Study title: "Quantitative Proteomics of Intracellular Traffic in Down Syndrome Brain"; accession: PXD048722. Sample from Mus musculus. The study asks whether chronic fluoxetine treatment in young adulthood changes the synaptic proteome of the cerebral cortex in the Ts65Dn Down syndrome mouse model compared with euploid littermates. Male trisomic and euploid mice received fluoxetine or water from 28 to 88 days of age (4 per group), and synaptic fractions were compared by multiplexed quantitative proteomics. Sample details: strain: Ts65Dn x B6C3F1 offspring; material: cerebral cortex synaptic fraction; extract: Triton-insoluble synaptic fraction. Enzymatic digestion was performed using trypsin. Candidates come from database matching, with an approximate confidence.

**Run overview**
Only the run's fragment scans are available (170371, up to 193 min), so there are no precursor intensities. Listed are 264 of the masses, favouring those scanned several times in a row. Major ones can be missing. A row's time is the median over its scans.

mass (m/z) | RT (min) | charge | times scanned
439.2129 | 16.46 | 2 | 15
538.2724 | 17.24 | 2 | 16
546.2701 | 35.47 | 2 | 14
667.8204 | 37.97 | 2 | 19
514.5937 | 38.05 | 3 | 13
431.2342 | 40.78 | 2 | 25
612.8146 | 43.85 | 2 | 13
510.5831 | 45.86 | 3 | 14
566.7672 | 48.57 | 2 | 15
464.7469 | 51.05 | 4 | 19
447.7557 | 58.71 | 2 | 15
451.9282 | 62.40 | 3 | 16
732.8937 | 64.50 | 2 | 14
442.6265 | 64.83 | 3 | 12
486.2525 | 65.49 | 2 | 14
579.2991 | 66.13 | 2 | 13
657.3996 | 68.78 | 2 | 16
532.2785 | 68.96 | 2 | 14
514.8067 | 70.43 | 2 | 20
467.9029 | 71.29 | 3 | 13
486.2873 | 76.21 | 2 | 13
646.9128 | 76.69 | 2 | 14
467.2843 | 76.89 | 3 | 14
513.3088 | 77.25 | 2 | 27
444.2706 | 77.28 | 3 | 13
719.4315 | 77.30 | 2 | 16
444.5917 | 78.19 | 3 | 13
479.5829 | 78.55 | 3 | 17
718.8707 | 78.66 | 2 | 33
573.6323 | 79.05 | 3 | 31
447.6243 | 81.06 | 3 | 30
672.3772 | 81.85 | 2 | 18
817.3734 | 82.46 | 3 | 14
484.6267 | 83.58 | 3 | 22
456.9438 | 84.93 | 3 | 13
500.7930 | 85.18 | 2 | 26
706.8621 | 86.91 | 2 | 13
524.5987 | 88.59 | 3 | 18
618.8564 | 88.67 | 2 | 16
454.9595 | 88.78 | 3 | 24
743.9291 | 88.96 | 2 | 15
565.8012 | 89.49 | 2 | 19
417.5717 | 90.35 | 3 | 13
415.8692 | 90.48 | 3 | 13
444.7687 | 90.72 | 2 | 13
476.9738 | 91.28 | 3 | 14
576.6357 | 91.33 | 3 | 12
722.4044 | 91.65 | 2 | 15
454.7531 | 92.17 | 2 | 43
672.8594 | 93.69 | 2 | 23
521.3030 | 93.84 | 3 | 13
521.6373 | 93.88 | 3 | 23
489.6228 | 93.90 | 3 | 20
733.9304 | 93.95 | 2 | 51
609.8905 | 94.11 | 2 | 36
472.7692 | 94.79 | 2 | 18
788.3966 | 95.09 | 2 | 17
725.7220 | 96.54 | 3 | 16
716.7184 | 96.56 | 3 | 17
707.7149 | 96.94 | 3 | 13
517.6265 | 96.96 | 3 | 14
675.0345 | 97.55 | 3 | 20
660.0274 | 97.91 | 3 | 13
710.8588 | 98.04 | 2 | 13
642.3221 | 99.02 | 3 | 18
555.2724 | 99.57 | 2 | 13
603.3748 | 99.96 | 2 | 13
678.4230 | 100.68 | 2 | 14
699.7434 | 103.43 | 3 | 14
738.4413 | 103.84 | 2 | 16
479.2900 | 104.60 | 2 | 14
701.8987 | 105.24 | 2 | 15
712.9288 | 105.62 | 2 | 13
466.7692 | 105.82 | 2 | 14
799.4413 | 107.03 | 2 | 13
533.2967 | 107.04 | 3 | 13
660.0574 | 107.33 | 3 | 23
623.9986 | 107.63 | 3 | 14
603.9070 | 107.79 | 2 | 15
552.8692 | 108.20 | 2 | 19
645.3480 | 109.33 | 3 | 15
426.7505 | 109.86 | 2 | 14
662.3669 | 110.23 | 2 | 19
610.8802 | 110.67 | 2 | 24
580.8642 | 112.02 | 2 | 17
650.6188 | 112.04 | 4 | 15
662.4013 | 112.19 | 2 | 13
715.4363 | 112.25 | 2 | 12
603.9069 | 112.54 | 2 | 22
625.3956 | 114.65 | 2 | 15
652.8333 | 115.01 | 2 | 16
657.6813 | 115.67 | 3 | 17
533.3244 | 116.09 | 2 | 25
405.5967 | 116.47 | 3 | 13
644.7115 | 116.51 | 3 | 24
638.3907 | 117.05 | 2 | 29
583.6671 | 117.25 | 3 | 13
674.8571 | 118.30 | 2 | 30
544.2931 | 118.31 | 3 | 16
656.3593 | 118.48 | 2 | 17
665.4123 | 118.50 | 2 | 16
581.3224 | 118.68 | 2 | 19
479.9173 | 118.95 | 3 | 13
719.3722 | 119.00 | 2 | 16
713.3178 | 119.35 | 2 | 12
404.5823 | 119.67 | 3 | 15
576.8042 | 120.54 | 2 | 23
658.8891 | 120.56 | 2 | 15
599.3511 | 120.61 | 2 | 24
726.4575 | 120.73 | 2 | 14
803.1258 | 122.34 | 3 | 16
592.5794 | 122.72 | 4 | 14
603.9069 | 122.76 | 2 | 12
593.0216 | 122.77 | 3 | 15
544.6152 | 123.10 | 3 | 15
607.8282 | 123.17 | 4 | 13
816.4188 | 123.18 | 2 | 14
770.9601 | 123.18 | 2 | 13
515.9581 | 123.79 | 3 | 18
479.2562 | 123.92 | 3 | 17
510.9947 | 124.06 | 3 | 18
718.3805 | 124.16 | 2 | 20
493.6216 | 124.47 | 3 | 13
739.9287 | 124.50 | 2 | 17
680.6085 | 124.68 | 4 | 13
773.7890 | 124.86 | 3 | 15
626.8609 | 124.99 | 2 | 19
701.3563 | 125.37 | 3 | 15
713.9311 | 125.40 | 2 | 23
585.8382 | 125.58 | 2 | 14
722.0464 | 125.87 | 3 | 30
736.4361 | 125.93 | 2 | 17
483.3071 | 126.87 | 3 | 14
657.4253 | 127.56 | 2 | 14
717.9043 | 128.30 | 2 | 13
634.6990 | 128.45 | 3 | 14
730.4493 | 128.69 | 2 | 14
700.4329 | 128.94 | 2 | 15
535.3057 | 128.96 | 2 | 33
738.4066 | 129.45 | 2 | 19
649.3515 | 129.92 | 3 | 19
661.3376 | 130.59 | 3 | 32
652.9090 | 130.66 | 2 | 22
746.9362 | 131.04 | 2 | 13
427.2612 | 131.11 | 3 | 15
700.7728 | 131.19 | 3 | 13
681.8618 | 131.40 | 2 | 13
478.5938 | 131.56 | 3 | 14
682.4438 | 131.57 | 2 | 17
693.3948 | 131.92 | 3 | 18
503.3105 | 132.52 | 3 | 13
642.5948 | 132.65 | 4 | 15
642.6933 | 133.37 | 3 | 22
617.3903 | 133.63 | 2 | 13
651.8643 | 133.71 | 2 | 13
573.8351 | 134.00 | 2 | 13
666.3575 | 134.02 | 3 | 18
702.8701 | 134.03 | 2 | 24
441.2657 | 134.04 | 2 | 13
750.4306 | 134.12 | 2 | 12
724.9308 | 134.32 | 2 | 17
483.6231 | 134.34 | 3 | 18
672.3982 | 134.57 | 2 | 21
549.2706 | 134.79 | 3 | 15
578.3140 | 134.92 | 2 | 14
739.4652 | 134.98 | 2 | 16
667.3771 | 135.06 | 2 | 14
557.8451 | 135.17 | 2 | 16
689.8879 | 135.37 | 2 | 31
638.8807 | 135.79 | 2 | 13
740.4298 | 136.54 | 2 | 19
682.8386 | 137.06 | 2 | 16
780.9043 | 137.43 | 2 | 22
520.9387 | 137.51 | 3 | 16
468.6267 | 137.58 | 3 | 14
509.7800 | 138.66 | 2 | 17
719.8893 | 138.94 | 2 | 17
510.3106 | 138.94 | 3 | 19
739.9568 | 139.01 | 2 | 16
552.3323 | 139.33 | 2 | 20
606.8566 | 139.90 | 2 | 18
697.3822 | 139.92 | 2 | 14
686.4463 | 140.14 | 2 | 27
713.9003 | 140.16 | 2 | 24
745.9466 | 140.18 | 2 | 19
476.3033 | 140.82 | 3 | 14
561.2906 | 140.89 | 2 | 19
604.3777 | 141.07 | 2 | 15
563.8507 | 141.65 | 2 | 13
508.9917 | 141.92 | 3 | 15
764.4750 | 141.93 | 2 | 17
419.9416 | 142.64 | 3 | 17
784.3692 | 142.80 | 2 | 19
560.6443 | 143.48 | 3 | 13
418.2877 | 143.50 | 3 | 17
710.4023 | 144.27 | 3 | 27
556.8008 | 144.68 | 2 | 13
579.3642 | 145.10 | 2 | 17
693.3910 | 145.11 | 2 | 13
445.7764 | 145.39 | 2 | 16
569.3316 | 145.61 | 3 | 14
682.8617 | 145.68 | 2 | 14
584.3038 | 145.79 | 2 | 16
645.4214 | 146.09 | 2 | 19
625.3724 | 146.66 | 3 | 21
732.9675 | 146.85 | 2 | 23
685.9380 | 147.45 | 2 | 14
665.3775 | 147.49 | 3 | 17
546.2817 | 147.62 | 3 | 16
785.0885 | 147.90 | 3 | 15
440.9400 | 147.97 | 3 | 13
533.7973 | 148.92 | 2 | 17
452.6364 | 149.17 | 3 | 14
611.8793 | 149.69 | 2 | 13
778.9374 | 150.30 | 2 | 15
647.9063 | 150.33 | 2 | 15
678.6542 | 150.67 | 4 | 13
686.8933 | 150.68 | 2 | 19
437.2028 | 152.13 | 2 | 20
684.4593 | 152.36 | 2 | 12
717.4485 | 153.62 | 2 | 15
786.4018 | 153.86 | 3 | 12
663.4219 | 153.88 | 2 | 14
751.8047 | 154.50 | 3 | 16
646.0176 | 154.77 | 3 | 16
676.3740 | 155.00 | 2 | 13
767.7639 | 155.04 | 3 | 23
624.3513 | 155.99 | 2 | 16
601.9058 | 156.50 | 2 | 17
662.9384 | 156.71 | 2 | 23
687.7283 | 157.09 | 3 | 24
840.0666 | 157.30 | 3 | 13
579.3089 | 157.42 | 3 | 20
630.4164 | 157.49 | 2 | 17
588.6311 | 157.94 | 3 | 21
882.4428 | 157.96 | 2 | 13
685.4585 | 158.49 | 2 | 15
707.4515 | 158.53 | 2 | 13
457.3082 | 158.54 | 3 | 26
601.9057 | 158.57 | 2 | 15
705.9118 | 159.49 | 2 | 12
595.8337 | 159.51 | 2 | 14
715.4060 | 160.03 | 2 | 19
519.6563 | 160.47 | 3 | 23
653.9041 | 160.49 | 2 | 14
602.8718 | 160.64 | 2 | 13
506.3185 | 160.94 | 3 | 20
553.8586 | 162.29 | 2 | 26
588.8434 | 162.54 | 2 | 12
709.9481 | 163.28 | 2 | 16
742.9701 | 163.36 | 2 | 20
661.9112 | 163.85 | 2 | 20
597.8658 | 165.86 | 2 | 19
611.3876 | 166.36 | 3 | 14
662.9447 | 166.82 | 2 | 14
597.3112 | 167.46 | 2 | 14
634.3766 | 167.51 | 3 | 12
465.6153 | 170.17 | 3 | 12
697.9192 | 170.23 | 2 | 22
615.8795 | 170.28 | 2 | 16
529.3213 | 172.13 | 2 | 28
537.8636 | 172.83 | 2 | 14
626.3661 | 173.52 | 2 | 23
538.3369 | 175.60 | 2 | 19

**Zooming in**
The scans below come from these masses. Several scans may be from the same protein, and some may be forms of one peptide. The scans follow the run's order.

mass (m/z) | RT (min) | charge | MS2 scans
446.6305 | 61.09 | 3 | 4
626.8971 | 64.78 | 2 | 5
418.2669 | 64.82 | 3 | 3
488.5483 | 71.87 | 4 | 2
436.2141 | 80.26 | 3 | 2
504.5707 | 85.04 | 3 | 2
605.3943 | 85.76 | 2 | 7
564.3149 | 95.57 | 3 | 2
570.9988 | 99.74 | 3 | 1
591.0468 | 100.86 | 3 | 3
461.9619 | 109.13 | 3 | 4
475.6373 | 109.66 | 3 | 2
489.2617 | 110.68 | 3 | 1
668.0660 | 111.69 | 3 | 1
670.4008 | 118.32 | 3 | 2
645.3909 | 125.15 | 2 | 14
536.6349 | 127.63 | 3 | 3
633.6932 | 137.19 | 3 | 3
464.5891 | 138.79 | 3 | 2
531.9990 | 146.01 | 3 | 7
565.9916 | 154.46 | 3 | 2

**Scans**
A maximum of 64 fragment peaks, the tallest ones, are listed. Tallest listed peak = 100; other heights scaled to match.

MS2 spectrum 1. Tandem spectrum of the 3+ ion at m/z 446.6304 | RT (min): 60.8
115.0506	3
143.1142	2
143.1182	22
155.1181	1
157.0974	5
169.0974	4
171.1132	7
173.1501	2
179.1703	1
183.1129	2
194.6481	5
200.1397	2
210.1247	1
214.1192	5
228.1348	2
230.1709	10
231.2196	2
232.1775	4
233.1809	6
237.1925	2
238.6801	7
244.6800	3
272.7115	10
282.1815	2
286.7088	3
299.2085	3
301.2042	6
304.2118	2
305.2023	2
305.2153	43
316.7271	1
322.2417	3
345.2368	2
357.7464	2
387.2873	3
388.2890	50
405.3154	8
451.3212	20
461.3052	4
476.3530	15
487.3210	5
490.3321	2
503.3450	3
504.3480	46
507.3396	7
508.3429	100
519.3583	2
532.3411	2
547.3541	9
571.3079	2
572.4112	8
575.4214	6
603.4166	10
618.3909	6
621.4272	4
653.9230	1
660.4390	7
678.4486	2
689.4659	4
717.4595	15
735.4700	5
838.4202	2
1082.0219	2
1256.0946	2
Call: K[TMTpro]AVGGLGK[TMTpro] - 90%; alternatively [TMTpro]-KAVGGLGK[TMTpro] - 5%
These differ only in where the modification sits.
Fragment matches (best match):
- y1, 451.3212
- y2, 508.3429
- y3, 621.4272
- y4, 678.4486
- y5, 735.4700
- b2, 504.3480
- b3, 603.4166
- b4, 660.4390
- b5, 717.4595
- y2-H2O, 490.3321
- b2-NH3, 487.3210
- a1, 405.3154
- a2, 476.3530
- a3, 575.4214
- a5, 689.4659
- int(GG), 115.0506
- int(AV-CO), 143.1182
- int(VG), 157.0974
- int(AV), 171.1132
- int(VGG), 214.1192
- int(AVG), 228.1348
- whole tag, 305.2153

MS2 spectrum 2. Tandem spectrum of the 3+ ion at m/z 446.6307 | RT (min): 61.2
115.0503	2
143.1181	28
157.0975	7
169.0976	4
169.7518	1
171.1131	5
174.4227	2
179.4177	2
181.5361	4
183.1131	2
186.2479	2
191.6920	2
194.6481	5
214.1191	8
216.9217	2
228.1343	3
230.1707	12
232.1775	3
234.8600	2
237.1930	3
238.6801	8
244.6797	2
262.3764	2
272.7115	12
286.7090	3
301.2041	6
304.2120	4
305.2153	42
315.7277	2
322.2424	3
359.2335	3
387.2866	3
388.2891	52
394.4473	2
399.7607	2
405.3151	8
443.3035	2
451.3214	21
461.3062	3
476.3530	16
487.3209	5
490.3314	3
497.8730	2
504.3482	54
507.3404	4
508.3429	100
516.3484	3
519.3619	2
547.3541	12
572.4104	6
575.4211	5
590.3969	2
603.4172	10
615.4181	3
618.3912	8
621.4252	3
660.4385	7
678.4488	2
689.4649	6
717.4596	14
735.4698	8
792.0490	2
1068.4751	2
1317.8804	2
The same precursor as scan 1 and at about the same time. The peaks in common include scan 1's b3, b4, b5, y1, y2, y3, y4 and y5.
Call: K[TMTpro]AVGGLGK[TMTpro] - 90%; alternatively [TMTpro]-KAVGGLGK[TMTpro] - 5%
These differ only in where the modification sits.
Fragment matches (best match):
- y1, 451.3214
- y2, 508.3429
- y3, 621.4252
- y4, 678.4488
- y5, 735.4698
- b2, 504.3482
- b3, 603.4172
- b4, 660.4385
- b5, 717.4596
- b5^2, 359.2335
- y2-H2O, 490.3314
- b2-NH3, 487.3209
- a1, 405.3151
- a2, 476.3530
- a3, 575.4211
- a5, 689.4649
- int(GG), 115.0503
- int(AV-CO), 143.1181
- int(VG), 157.0975
- int(AV), 171.1131
- int(VGG), 214.1191
- int(AVG), 228.1343
- whole tag, 305.2153

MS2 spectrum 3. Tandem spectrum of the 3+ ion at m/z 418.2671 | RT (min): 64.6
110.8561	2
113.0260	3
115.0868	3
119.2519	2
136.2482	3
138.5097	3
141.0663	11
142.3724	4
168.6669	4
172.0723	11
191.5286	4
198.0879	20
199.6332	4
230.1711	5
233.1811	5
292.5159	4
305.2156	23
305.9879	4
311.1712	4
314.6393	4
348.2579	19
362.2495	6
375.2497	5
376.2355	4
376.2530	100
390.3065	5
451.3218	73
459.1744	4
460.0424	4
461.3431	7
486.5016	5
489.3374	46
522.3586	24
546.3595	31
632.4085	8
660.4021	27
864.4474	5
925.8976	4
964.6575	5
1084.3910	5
Call: [TMTpro]-AIGNAAK[TMTpro] - 98%
Fragment matches:
- y1, 451.3218
- y2, 522.3586
- b1, 376.2530
- b2, 489.3374
- b3, 546.3595
- b4, 660.4021
- a1, 348.2579
- a2, 461.3431
- a4, 632.4085
- int(GN), 172.0723
- whole tag, 305.2156

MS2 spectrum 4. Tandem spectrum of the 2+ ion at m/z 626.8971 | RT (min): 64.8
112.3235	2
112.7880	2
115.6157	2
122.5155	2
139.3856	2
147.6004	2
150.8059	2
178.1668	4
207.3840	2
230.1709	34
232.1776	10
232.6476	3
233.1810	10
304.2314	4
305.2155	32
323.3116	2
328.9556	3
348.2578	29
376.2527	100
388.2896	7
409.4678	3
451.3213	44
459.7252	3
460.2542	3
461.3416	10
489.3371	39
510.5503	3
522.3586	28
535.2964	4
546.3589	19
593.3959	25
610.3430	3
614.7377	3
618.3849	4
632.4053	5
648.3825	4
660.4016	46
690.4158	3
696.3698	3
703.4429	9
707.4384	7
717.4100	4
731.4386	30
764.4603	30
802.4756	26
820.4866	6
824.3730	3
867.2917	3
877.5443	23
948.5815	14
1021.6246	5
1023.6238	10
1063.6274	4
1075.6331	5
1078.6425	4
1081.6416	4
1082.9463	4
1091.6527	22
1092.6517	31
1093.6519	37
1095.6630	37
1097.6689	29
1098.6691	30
The same neutral mass as scan 3, at another charge and at about the same time. Shared peaks include that scan's b1, b2, b3, b4, y1 and y2.
Call: [TMTpro]-AIGNAAK[TMTpro] - 99%
Fragment matches:
- y1, 451.3213
- y2, 522.3586
- y3, 593.3959
- y4, 707.4384
- y5, 764.4603
- y6, 877.5443
- b1, 376.2527
- b2, 489.3371
- b3, 546.3589
- b4, 660.4016
- b5, 731.4386
- b6, 802.4756
- y4-NH3, 690.4158
- a1, 348.2578
- a2, 461.3416
- a4, 632.4053
- a5, 703.4429
- parent-NH3^2, 618.3849
- whole tag, 305.2155

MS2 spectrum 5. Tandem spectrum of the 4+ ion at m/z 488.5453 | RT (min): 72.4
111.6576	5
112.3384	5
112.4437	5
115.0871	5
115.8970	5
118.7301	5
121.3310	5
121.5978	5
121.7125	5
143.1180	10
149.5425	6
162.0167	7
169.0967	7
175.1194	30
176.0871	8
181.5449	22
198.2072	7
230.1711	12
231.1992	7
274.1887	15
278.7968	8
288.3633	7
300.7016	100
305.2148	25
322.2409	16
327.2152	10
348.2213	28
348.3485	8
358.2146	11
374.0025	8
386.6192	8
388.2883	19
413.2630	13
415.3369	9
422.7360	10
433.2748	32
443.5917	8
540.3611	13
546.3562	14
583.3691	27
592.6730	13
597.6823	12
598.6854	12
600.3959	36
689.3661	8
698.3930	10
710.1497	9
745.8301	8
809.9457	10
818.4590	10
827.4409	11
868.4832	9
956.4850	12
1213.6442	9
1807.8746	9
Call: [TMTpro]-QLK[TMTpro]EEDGLRVR - 99%
Fragment matches:
- y1, 175.1194
- y2, 274.1887
- y5, 600.3959
- y5^2, 300.7016
- y6^2, 358.2146
- y7^2, 422.7360
- b1, 433.2748
- b2, 546.3562
- y3-NH3, 413.2630
- y5-NH3, 583.3691
- y6-NH3, 698.3930
- y7-NH3, 827.4409
- y8-NH3, 956.4850
- int(GLR), 327.2152
- whole tag, 305.2148

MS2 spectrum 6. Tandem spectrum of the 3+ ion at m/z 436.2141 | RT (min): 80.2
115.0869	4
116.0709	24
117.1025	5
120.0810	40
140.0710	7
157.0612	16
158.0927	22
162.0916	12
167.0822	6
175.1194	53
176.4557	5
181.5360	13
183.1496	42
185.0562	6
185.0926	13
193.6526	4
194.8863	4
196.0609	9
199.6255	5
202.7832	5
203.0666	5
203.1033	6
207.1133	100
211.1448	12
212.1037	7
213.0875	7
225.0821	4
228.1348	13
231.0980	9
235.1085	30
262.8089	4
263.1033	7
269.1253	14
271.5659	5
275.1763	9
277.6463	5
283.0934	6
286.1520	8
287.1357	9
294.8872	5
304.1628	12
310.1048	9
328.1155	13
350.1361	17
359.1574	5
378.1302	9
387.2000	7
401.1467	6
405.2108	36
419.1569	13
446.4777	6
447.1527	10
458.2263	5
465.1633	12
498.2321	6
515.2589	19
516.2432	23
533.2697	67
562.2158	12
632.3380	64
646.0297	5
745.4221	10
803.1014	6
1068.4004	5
Call: SFDDPIVQTER - 99%
Fragment matches:
- y1, 175.1194
- y2, 304.1628
- y3, 405.2108
- y4, 533.2697
- y5, 632.3380
- y6, 745.4221
- b2, 235.1085
- b3, 350.1361
- b4, 465.1633
- b5, 562.2158
- y1-NH3, 158.0927
- y2-H2O, 286.1520
- y2-NH3, 287.1357
- y3-H2O, 387.2000
- y4-H2O, 515.2589
- y4-NH3, 516.2432
- b4-H2O, 447.1527
- a2, 207.1133
- int(PI-CO), 183.1496
- int(DP-CO), 185.0926
- int(TE-CO), 203.1033
- int(PI), 211.1448
- int(DP), 213.0875
- int(VQ), 228.1348
- int(TE), 231.0980
- int(FD), 263.1033
- int(DDP), 328.1155
- int(QTE), 359.1574
- int(FDD), 378.1302
- int(VQTE), 458.2263
- imm F, 120.0810

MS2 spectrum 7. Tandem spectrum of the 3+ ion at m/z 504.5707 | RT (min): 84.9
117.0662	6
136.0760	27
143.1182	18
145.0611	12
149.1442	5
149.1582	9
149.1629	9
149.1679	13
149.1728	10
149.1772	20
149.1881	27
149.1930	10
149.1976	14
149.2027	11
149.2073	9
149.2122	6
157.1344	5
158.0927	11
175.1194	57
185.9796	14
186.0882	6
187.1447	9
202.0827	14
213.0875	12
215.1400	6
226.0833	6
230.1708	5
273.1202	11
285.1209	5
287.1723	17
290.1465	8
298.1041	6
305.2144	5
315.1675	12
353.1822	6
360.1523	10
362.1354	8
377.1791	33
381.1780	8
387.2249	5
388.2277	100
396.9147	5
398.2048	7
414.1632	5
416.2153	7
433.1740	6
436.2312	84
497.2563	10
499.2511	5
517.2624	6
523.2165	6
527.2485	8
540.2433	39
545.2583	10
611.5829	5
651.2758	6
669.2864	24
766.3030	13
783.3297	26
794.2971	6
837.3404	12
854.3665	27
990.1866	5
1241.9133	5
Call: SGGIETIANEYSDR - 98%
Fragment matches:
- y1, 175.1194
- y2, 290.1465
- y3, 377.1791
- y4, 540.2433
- y5, 669.2864
- y6, 783.3297
- y7, 854.3665
- b2, 145.0611
- b3, 202.0827
- b4, 315.1675
- b6, 545.2583
- y1-NH3, 158.0927
- y2-NH3, 273.1202
- y3-NH3, 360.1523
- y4-NH3, 523.2165
- y5-H2O, 651.2758
- y6-NH3, 766.3030
- y7-NH3, 837.3404
- b6-H2O, 527.2485
- a2, 117.0662
- a4, 287.1723
- a6, 517.2624
- int(AN), 186.0882
- int(TI-CO), 187.1447
- int(TI), 215.1400
- imm Y, 136.0760

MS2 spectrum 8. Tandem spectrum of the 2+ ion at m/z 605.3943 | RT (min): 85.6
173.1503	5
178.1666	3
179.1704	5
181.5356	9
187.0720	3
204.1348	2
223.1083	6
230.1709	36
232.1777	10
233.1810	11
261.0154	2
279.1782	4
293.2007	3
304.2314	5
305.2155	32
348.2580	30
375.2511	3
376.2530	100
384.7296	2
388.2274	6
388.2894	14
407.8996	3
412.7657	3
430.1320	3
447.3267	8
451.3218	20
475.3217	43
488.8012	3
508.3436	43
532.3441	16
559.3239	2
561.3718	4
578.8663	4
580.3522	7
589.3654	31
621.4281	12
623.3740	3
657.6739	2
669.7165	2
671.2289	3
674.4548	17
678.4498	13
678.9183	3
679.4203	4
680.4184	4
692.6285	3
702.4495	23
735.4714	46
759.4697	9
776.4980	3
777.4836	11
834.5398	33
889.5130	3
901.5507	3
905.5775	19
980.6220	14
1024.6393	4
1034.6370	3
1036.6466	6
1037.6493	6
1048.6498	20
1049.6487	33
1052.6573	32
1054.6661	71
Relative to scan 1, this peptide measures about 128.10 Da lighter. The peaks in common include that scan's y1, y2, y3, y4 and y5. Shifted by that mass: that scan's b2 to 376.2530 (b1 here), b3 to 475.3217 (b2 here), b4 to 532.3441 (b3 here), b5 to 589.3654 (b4 here).
Call: [TMTpro]-AVGGLGK[TMTpro] - 99%
Fragment matches:
- y1, 451.3218
- y2, 508.3436
- y3, 621.4281
- y4, 678.4498
- y5, 735.4714
- y6, 834.5398
- b1, 376.2530
- b2, 475.3217
- b3, 532.3441
- b4, 589.3654
- b5, 702.4495
- b6, 759.4697
- a1, 348.2580
- a2, 447.3267
- a4, 561.3718
- a5, 674.4548
- whole tag, 305.2155

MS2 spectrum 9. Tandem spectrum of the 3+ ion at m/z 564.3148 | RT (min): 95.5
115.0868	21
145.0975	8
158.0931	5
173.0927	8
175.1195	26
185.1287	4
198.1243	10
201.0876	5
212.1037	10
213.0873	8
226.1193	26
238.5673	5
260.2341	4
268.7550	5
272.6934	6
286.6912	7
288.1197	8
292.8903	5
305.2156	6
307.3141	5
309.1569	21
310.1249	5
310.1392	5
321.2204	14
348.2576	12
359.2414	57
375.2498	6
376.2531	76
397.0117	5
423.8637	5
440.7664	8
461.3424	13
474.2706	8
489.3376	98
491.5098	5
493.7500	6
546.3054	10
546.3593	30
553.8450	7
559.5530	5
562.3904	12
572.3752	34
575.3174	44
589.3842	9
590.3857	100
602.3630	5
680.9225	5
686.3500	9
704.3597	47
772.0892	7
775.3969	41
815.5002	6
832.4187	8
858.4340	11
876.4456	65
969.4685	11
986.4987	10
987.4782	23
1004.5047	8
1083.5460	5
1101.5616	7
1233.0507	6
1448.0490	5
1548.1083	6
Call: [TMTpro]-ALTPQTAETDAIR - 99%
Fragment matches:
- y1, 175.1195
- y3, 359.2414
- y4, 474.2706
- y5, 575.3174
- y6, 704.3597
- y7, 775.3969
- y8, 876.4456
- y9, 1004.5047
- y10, 1101.5616
- b1, 376.2531
- b2, 489.3376
- b3, 590.3857
- b5, 815.5002
- y1-NH3, 158.0931
- y6-H2O, 686.3500
- y8-H2O, 858.4340
- y9-H2O, 986.4987
- y9-NH3, 987.4782
- y9-H2O^2, 493.7500
- y10-H2O, 1083.5460
- b3-H2O, 572.3752
- a1, 348.2576
- a2, 461.3424
- a3, 562.3904
- int(TA-CO), 145.0975
- int(TA), 173.0927
- int(AI), 185.1287
- int(PQ-CO), 198.1243
- int(AE), 201.0876
- int(PQ), 226.1193
- int(TDA), 288.1197
- whole tag, 305.2156

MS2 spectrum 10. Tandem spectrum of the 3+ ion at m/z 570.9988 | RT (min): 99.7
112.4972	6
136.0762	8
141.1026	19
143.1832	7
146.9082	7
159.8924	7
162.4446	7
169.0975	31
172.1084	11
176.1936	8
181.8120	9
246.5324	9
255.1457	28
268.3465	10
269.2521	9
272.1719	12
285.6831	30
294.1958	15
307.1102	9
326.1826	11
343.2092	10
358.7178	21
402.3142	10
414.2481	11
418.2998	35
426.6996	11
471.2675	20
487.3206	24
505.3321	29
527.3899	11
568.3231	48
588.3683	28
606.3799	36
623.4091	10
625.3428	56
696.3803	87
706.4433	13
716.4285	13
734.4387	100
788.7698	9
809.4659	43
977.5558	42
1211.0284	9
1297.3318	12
Call: [TMTpro]-LSTQPALAGPGAAPR - 99%
Fragment matches:
- y2, 272.1719
- y3, 343.2092
- y3^2, 172.1084
- y4, 414.2481
- y5, 471.2675
- y6, 568.3231
- y7, 625.3428
- y8, 696.3803
- y9, 809.4659
- y11, 977.5558
- b1, 418.2998
- b2, 505.3321
- b3, 606.3799
- b4, 734.4387
- y2-NH3, 255.1457
- y3-NH3, 326.1826
- b2-H2O, 487.3206
- b3-H2O, 588.3683
- b4-H2O, 716.4285
- a4, 706.4433
- int(PA-CO), 141.1026
- int(PA), 169.0975

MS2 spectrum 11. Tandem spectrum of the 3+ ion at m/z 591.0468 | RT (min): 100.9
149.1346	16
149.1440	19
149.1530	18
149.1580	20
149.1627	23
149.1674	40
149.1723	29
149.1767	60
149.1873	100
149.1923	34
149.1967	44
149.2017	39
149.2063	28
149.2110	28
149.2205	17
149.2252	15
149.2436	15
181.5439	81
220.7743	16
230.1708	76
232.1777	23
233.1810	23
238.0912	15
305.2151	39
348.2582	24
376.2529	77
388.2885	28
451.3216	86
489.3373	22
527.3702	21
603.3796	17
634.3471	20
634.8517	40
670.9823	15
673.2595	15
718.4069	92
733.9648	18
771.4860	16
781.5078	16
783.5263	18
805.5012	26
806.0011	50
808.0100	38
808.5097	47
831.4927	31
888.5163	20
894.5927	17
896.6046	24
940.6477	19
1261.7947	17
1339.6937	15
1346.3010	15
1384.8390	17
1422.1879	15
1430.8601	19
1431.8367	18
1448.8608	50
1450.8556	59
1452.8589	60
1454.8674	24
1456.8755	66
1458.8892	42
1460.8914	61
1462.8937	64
Call: [TMTpro]-ALNDLGK[TMTpro]K[TMTpro] - 99%
Fragment matches:
- y1, 451.3216
- y3, 940.6477
- y4^2, 527.3702
- b1, 376.2529
- b2, 489.3373
- b3, 603.3796
- b4, 718.4069
- b5, 831.4927
- b6, 888.5163
- a1, 348.2582
- whole tag, 305.2151

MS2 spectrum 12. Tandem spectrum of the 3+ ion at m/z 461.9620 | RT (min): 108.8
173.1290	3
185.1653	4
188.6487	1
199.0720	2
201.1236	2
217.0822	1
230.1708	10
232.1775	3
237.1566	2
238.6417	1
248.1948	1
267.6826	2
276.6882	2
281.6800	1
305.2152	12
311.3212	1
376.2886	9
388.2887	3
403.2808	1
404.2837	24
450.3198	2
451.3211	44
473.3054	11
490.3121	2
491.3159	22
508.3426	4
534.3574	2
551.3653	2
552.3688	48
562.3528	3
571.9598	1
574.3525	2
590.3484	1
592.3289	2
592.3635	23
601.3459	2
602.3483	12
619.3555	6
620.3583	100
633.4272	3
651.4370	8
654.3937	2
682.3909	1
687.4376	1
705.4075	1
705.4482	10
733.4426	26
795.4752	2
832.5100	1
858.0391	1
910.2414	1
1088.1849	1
Call: [TMTpro]-VSEIVTK[TMTpro] - 98%
Fragment matches:
- y1, 451.3211
- y2, 552.3688
- y2^2, 276.6882
- y3, 651.4370
- b1, 404.2837
- b2, 491.3159
- b3, 620.3583
- b4, 733.4426
- b5, 832.5100
- y2-H2O, 534.3574
- y2-H2O^2, 267.6826
- y3-H2O, 633.4272
- b2-H2O, 473.3054
- b3-H2O, 602.3483
- a1, 376.2886
- a3, 592.3635
- a4, 705.4482
- int(VT-CO), 173.1290
- int(SE-H2O), 199.0720
- int(VT), 201.1236
- int(SE), 217.0822
- whole tag, 305.2152

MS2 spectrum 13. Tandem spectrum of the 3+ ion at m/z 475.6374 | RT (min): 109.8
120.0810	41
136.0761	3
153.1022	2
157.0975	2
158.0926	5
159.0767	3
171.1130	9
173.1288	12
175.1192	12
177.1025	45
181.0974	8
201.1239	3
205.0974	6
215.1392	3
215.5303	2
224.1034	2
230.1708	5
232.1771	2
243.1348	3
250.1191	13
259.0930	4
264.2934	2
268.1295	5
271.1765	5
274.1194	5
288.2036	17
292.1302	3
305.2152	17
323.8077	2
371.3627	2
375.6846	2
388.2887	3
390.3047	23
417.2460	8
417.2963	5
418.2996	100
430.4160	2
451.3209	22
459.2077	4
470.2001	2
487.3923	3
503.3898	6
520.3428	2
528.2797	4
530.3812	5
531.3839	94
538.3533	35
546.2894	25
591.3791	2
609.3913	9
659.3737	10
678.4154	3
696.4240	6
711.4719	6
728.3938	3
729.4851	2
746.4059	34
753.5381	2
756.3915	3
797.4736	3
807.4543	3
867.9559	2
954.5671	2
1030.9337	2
Call: [TMTpro]-IIPTSASK[TMTpro] - 99%
Fragment matches:
- y1, 451.3209
- y2, 538.3533
- y3, 609.3913
- y4, 696.4240
- y5, 797.4736
- b1, 418.2996
- b2, 531.3839
- b4, 729.4851
- y2-H2O, 520.3428
- y3-H2O, 591.3791
- y4-H2O, 678.4154
- b4-H2O, 711.4719
- a1, 390.3047
- a2, 503.3898
- int(SA), 159.0767
- whole tag, 305.2152

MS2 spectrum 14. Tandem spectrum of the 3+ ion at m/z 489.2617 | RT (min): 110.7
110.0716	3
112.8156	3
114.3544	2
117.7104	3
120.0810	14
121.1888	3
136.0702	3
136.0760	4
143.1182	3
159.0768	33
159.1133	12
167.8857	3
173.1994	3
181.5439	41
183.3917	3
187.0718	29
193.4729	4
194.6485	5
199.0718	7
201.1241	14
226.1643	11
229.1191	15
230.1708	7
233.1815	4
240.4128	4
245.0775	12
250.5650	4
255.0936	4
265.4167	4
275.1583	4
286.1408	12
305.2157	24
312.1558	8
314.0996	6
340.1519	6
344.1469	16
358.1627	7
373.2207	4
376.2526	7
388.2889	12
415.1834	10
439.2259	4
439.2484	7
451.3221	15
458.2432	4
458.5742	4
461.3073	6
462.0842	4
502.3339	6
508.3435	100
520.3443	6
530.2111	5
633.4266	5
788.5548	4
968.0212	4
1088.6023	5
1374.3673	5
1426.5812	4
Call: DAVEDLESVGK[TMTpro] - 99%
Fragment matches:
- y1, 451.3221
- y1^2, 226.1643
- y2, 508.3435
- b2, 187.0718
- b3, 286.1408
- b4, 415.1834
- b5, 530.2111
- a2, 159.0768
- int(EDL-H2O), 340.1519
- int(VED), 344.1469
- int(EDL), 358.1627
- whole tag, 305.2157

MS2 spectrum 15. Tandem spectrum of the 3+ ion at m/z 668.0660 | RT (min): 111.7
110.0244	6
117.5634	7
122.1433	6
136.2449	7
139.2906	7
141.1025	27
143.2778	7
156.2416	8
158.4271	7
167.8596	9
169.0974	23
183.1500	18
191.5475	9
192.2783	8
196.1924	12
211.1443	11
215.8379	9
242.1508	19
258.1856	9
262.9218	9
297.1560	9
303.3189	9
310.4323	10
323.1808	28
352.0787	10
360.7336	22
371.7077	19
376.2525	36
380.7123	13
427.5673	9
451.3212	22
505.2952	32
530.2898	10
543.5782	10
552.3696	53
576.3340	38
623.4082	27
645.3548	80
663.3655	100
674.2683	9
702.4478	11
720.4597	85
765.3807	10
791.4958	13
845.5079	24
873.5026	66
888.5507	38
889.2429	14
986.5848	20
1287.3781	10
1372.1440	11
Call: [TMTpro]-AEASPIIQPAPATK[TMTpro] - 99%
Fragment matches:
- y1, 451.3212
- y2, 552.3696
- y3, 623.4082
- y4, 720.4597
- y4^2, 360.7336
- y5, 791.4958
- y6, 888.5507
- b1, 376.2525
- b2, 505.2952
- b3, 576.3340
- b4, 663.3655
- b6, 873.5026
- b7, 986.5848
- y4-H2O, 702.4478
- b4-H2O, 645.3548
- a6, 845.5079
- int(PA-CO), 141.1025
- int(PA), 169.0974
- int(PI-CO), 183.1500
- int(PI), 211.1443
- int(IQ), 242.1508
- int(QPA), 297.1560

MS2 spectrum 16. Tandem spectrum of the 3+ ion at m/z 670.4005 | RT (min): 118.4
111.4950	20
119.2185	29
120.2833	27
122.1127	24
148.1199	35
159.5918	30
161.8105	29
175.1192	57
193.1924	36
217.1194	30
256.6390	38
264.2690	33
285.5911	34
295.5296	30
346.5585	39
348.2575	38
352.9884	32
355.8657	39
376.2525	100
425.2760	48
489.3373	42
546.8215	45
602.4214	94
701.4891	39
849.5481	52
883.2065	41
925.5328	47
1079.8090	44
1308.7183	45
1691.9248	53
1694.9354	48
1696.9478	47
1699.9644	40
Call: [TMTpro]-ALLVTDQDEK[TMTpro]LR - 99%
Fragment matches:
- y1, 175.1192
- y4, 849.5481
- y4^2, 425.2760
- y6^2, 546.8215
- y8, 1308.7183
- b1, 376.2525
- b2, 489.3373
- b3, 602.4214
- b4, 701.4891
- a1, 348.2575

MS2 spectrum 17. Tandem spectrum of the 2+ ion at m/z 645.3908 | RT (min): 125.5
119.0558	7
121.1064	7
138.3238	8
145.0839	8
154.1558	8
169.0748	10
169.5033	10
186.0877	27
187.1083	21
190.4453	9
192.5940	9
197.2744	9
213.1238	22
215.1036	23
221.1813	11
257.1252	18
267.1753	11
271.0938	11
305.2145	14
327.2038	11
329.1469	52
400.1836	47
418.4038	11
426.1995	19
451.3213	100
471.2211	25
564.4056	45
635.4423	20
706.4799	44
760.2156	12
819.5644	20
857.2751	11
Call: DVNAAIAAIK[TMTpro] - 99%
Fragment matches:
- y1, 451.3213
- y2, 564.4056
- y3, 635.4423
- y4, 706.4799
- y5, 819.5644
- b2, 215.1036
- b3, 329.1469
- b4, 400.1836
- b5, 471.2211
- a2, 187.1083
- int(NA), 186.0877
- int(NAA), 257.1252
- int(AAIA), 327.2038
- whole tag, 305.2145

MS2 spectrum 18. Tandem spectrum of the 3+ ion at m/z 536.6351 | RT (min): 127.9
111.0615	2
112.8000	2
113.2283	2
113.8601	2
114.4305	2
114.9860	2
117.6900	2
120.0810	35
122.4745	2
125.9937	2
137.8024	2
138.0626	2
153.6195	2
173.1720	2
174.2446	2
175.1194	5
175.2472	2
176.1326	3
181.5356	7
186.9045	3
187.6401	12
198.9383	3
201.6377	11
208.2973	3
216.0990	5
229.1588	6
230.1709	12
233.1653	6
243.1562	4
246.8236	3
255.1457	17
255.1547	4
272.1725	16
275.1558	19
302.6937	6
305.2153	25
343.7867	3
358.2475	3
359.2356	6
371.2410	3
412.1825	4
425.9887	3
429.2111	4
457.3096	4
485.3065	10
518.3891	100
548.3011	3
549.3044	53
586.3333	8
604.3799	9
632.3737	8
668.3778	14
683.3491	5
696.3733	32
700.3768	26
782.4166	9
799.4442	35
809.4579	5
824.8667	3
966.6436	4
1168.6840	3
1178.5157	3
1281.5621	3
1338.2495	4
Call: [TMTpro]-PM[Oxidation]FIVNTNVPR - 99%
Fragment matches:
- y1, 175.1194
- y2, 272.1725
- y3, 371.2410
- y5, 586.3333
- y6, 700.3768
- y7, 799.4442
- b2, 549.3044
- b3, 696.3733
- b4, 809.4579
- y2-NH3, 255.1457
- y6-NH3, 683.3491
- y7-NH3, 782.4166
- b2-CH4SO, 485.3065
- b3-CH4SO, 632.3737
- a3, 668.3778
- int(NT), 216.0990
- int(VNTN), 429.2111
- imm F, 120.0810
- whole tag, 305.2153

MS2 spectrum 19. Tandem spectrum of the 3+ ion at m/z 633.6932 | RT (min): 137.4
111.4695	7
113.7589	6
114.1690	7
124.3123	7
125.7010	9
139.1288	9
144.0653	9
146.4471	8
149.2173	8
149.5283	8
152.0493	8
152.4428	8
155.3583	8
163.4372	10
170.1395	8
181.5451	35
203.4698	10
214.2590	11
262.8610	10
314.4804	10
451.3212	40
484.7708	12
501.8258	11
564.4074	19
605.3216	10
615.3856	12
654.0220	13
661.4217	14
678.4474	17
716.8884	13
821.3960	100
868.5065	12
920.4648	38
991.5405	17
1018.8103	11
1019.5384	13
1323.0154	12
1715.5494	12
Call: FRGPFTDVVTTNLK[TMTpro] - 99%
Fragment matches:
- y1, 451.3212
- y2, 564.4074
- y3, 678.4474
- b5, 605.3216
- b7, 821.3960
- b8, 920.4648
- b9, 1019.5384
- y3-NH3, 661.4217
- a9, 991.5405

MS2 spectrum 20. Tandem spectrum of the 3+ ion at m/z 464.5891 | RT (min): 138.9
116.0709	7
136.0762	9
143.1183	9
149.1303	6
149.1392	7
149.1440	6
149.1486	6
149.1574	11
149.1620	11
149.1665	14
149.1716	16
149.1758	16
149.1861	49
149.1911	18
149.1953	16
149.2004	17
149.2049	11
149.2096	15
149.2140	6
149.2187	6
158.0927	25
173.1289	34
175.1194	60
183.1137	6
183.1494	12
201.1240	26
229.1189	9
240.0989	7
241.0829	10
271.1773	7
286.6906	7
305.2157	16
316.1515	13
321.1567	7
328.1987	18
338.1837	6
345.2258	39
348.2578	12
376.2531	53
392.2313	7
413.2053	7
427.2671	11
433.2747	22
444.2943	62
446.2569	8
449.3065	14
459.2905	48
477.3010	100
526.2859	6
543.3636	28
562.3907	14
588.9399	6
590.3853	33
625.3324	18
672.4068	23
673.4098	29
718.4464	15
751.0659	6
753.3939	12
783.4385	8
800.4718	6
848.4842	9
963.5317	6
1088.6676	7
Call: SIDLPIQSSLYR - 99%
Fragment matches:
- y1, 175.1194
- y2, 338.1837
- y5, 625.3324
- y6, 753.3939
- y8, 963.5317
- b2, 201.1240
- b3, 316.1515
- b5, 526.2859
- y1-NH3, 158.0927
- y2-NH3, 321.1567
- b2-H2O, 183.1137
- a2, 173.1289
- imm Y, 136.0762

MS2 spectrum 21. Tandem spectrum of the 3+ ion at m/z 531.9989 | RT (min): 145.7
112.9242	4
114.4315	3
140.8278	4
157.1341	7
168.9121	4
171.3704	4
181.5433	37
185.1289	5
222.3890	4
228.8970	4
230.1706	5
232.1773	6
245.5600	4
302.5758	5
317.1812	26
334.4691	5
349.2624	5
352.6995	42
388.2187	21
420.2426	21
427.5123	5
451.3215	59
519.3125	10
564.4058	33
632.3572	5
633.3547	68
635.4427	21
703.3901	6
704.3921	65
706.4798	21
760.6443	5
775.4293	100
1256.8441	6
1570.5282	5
Against scan 17, this peptide measures about 304.21 Da heavier. Shared peaks include that scan's y1, y2, y3 and y4. Moved by the same mass: that scan's b2 to 519.3125, b3 to 633.3547, b4 to 704.3921, b5 to 775.4293.
Call: [TMTpro]-DVNAAIAAIK[TMTpro] - 99%
Fragment matches:
- y1, 451.3215
- y2, 564.4058
- y3, 635.4427
- y4, 706.4798
- b1, 420.2426
- b2, 519.3125
- b3, 633.3547
- b4, 704.3921
- b5, 775.4293
- int(AI-CO), 157.1341
- int(AI), 185.1289

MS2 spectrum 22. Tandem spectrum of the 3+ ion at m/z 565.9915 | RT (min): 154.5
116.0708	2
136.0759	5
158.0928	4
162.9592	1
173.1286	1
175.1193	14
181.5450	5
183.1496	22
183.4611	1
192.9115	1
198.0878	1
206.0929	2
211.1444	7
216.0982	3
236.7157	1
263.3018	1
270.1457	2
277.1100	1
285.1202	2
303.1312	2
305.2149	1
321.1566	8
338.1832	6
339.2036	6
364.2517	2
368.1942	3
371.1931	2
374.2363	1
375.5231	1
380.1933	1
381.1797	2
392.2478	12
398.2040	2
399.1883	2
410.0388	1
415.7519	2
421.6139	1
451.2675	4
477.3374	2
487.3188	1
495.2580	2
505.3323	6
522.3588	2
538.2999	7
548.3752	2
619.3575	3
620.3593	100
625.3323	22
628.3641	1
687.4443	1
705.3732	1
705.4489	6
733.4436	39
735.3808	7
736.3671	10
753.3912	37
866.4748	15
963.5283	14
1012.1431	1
Compared with scan 20, this peptide measures about 304.21 Da heavier. The peaks in common include that scan's y1, y2, y5, y6 and y8. Shifted by that mass: that scan's b2 to 505.3323, b3 to 620.3593.
Call: [TMTpro]-SIDLPIQSSLYR - 99%
Fragment matches:
- y1, 175.1193
- y2, 338.1832
- y3, 451.2675
- y4, 538.2999
- y5, 625.3323
- y6, 753.3912
- y7, 866.4748
- y8, 963.5283
- b1, 392.2478
- b2, 505.3323
- b3, 620.3593
- b4, 733.4436
- y1-NH3, 158.0928
- y2-NH3, 321.1566
- y6-H2O, 735.3808
- y6-NH3, 736.3671
- y6-H2O^2, 368.1942
- b2-H2O, 487.3188
- a1, 364.2517
- a2, 477.3374
- a4, 705.4489
- int(LP-CO), 183.1496
- int(QS-H2O), 198.0878
- int(LP), 211.1444
- int(QS), 216.0982
- int(QSS-H2O), 285.1202
- int(QSS), 303.1312
- int(PIQ), 339.2036
- imm Y, 136.0759
- whole tag, 305.2149

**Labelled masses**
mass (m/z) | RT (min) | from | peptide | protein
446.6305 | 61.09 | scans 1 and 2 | K[TMTpro]AVGGLGK[TMTpro] (site uncertain) | DCD of Homo sapiens, a contaminant
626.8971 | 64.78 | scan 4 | [TMTpro]-AIGNAAK[TMTpro] | Hspa4l
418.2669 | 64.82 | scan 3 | [TMTpro]-AIGNAAK[TMTpro] | Hspa4l
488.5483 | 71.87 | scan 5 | [TMTpro]-QLK[TMTpro]EEDGLRVR | Vapb
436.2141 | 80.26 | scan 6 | SFDDPIVQTER | Hspa4l
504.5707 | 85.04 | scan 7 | SGGIETIANEYSDR | Hspa4l
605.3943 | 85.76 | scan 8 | [TMTpro]-AVGGLGK[TMTpro] | DCD of Homo sapiens, a contaminant
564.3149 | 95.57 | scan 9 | [TMTpro]-ALTPQTAETDAIR | Eipr1
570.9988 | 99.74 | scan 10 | [TMTpro]-LSTQPALAGPGAAPR | Usp8
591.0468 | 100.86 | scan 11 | [TMTpro]-ALNDLGK[TMTpro]K[TMTpro] | Hspa4l
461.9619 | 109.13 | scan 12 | [TMTpro]-VSEIVTK[TMTpro] | Hspa4l
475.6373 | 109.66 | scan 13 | [TMTpro]-IIPTSASK[TMTpro] | Vapb
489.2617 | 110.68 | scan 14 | DAVEDLESVGK[TMTpro] | DCD of Homo sapiens, a contaminant
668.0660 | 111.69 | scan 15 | [TMTpro]-AEASPIIQPAPATK[TMTpro] | Usp8
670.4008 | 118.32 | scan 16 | [TMTpro]-ALLVTDQDEK[TMTpro]LR | Usp8
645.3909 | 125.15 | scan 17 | DVNAAIAAIK[TMTpro] | Tuba4a
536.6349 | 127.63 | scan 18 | [TMTpro]-PM[Oxidation]FIVNTNVPR | Mif
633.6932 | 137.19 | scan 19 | FRGPFTDVVTTNLK[TMTpro] | Vapb
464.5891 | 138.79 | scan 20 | SIDLPIQSSLYR | Hspa4l
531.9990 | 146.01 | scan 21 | [TMTpro]-DVNAAIAAIK[TMTpro] | Tuba4a
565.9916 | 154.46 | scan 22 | [TMTpro]-SIDLPIQSSLYR | Hspa4l

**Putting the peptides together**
- Scans 1, 2, 8 and 14: 3 peptides of Dermcidin (DCD, P81605, Homo sapiens), a common contaminant. These scans cover residues 75-82 and 86-96 of its 110 residues.
- Scans 3, 4, 6, 7, 11, 12, 20 and 22: 6 peptides of Heat shock 70 kDa protein 4L (Hspa4l, P48722). These scans cover residues 20-33, 47-53, 74-84, 579-590, 701-708 and 768-774 of its 838 residues.
- Scans 5, 13 and 19: 3 peptides of Vesicle-associated membrane protein-associated protein B (Vapb, Q9QY76). These scans cover residues 18-31, 140-147 and 189-199 of its 243 residues.
- Scans 10, 15 and 16: 3 peptides of Ubiquitin carboxyl-terminal hydrolase 8 (Usp8, Q80U87). These scans cover residues 362-402 of its 1080 residues.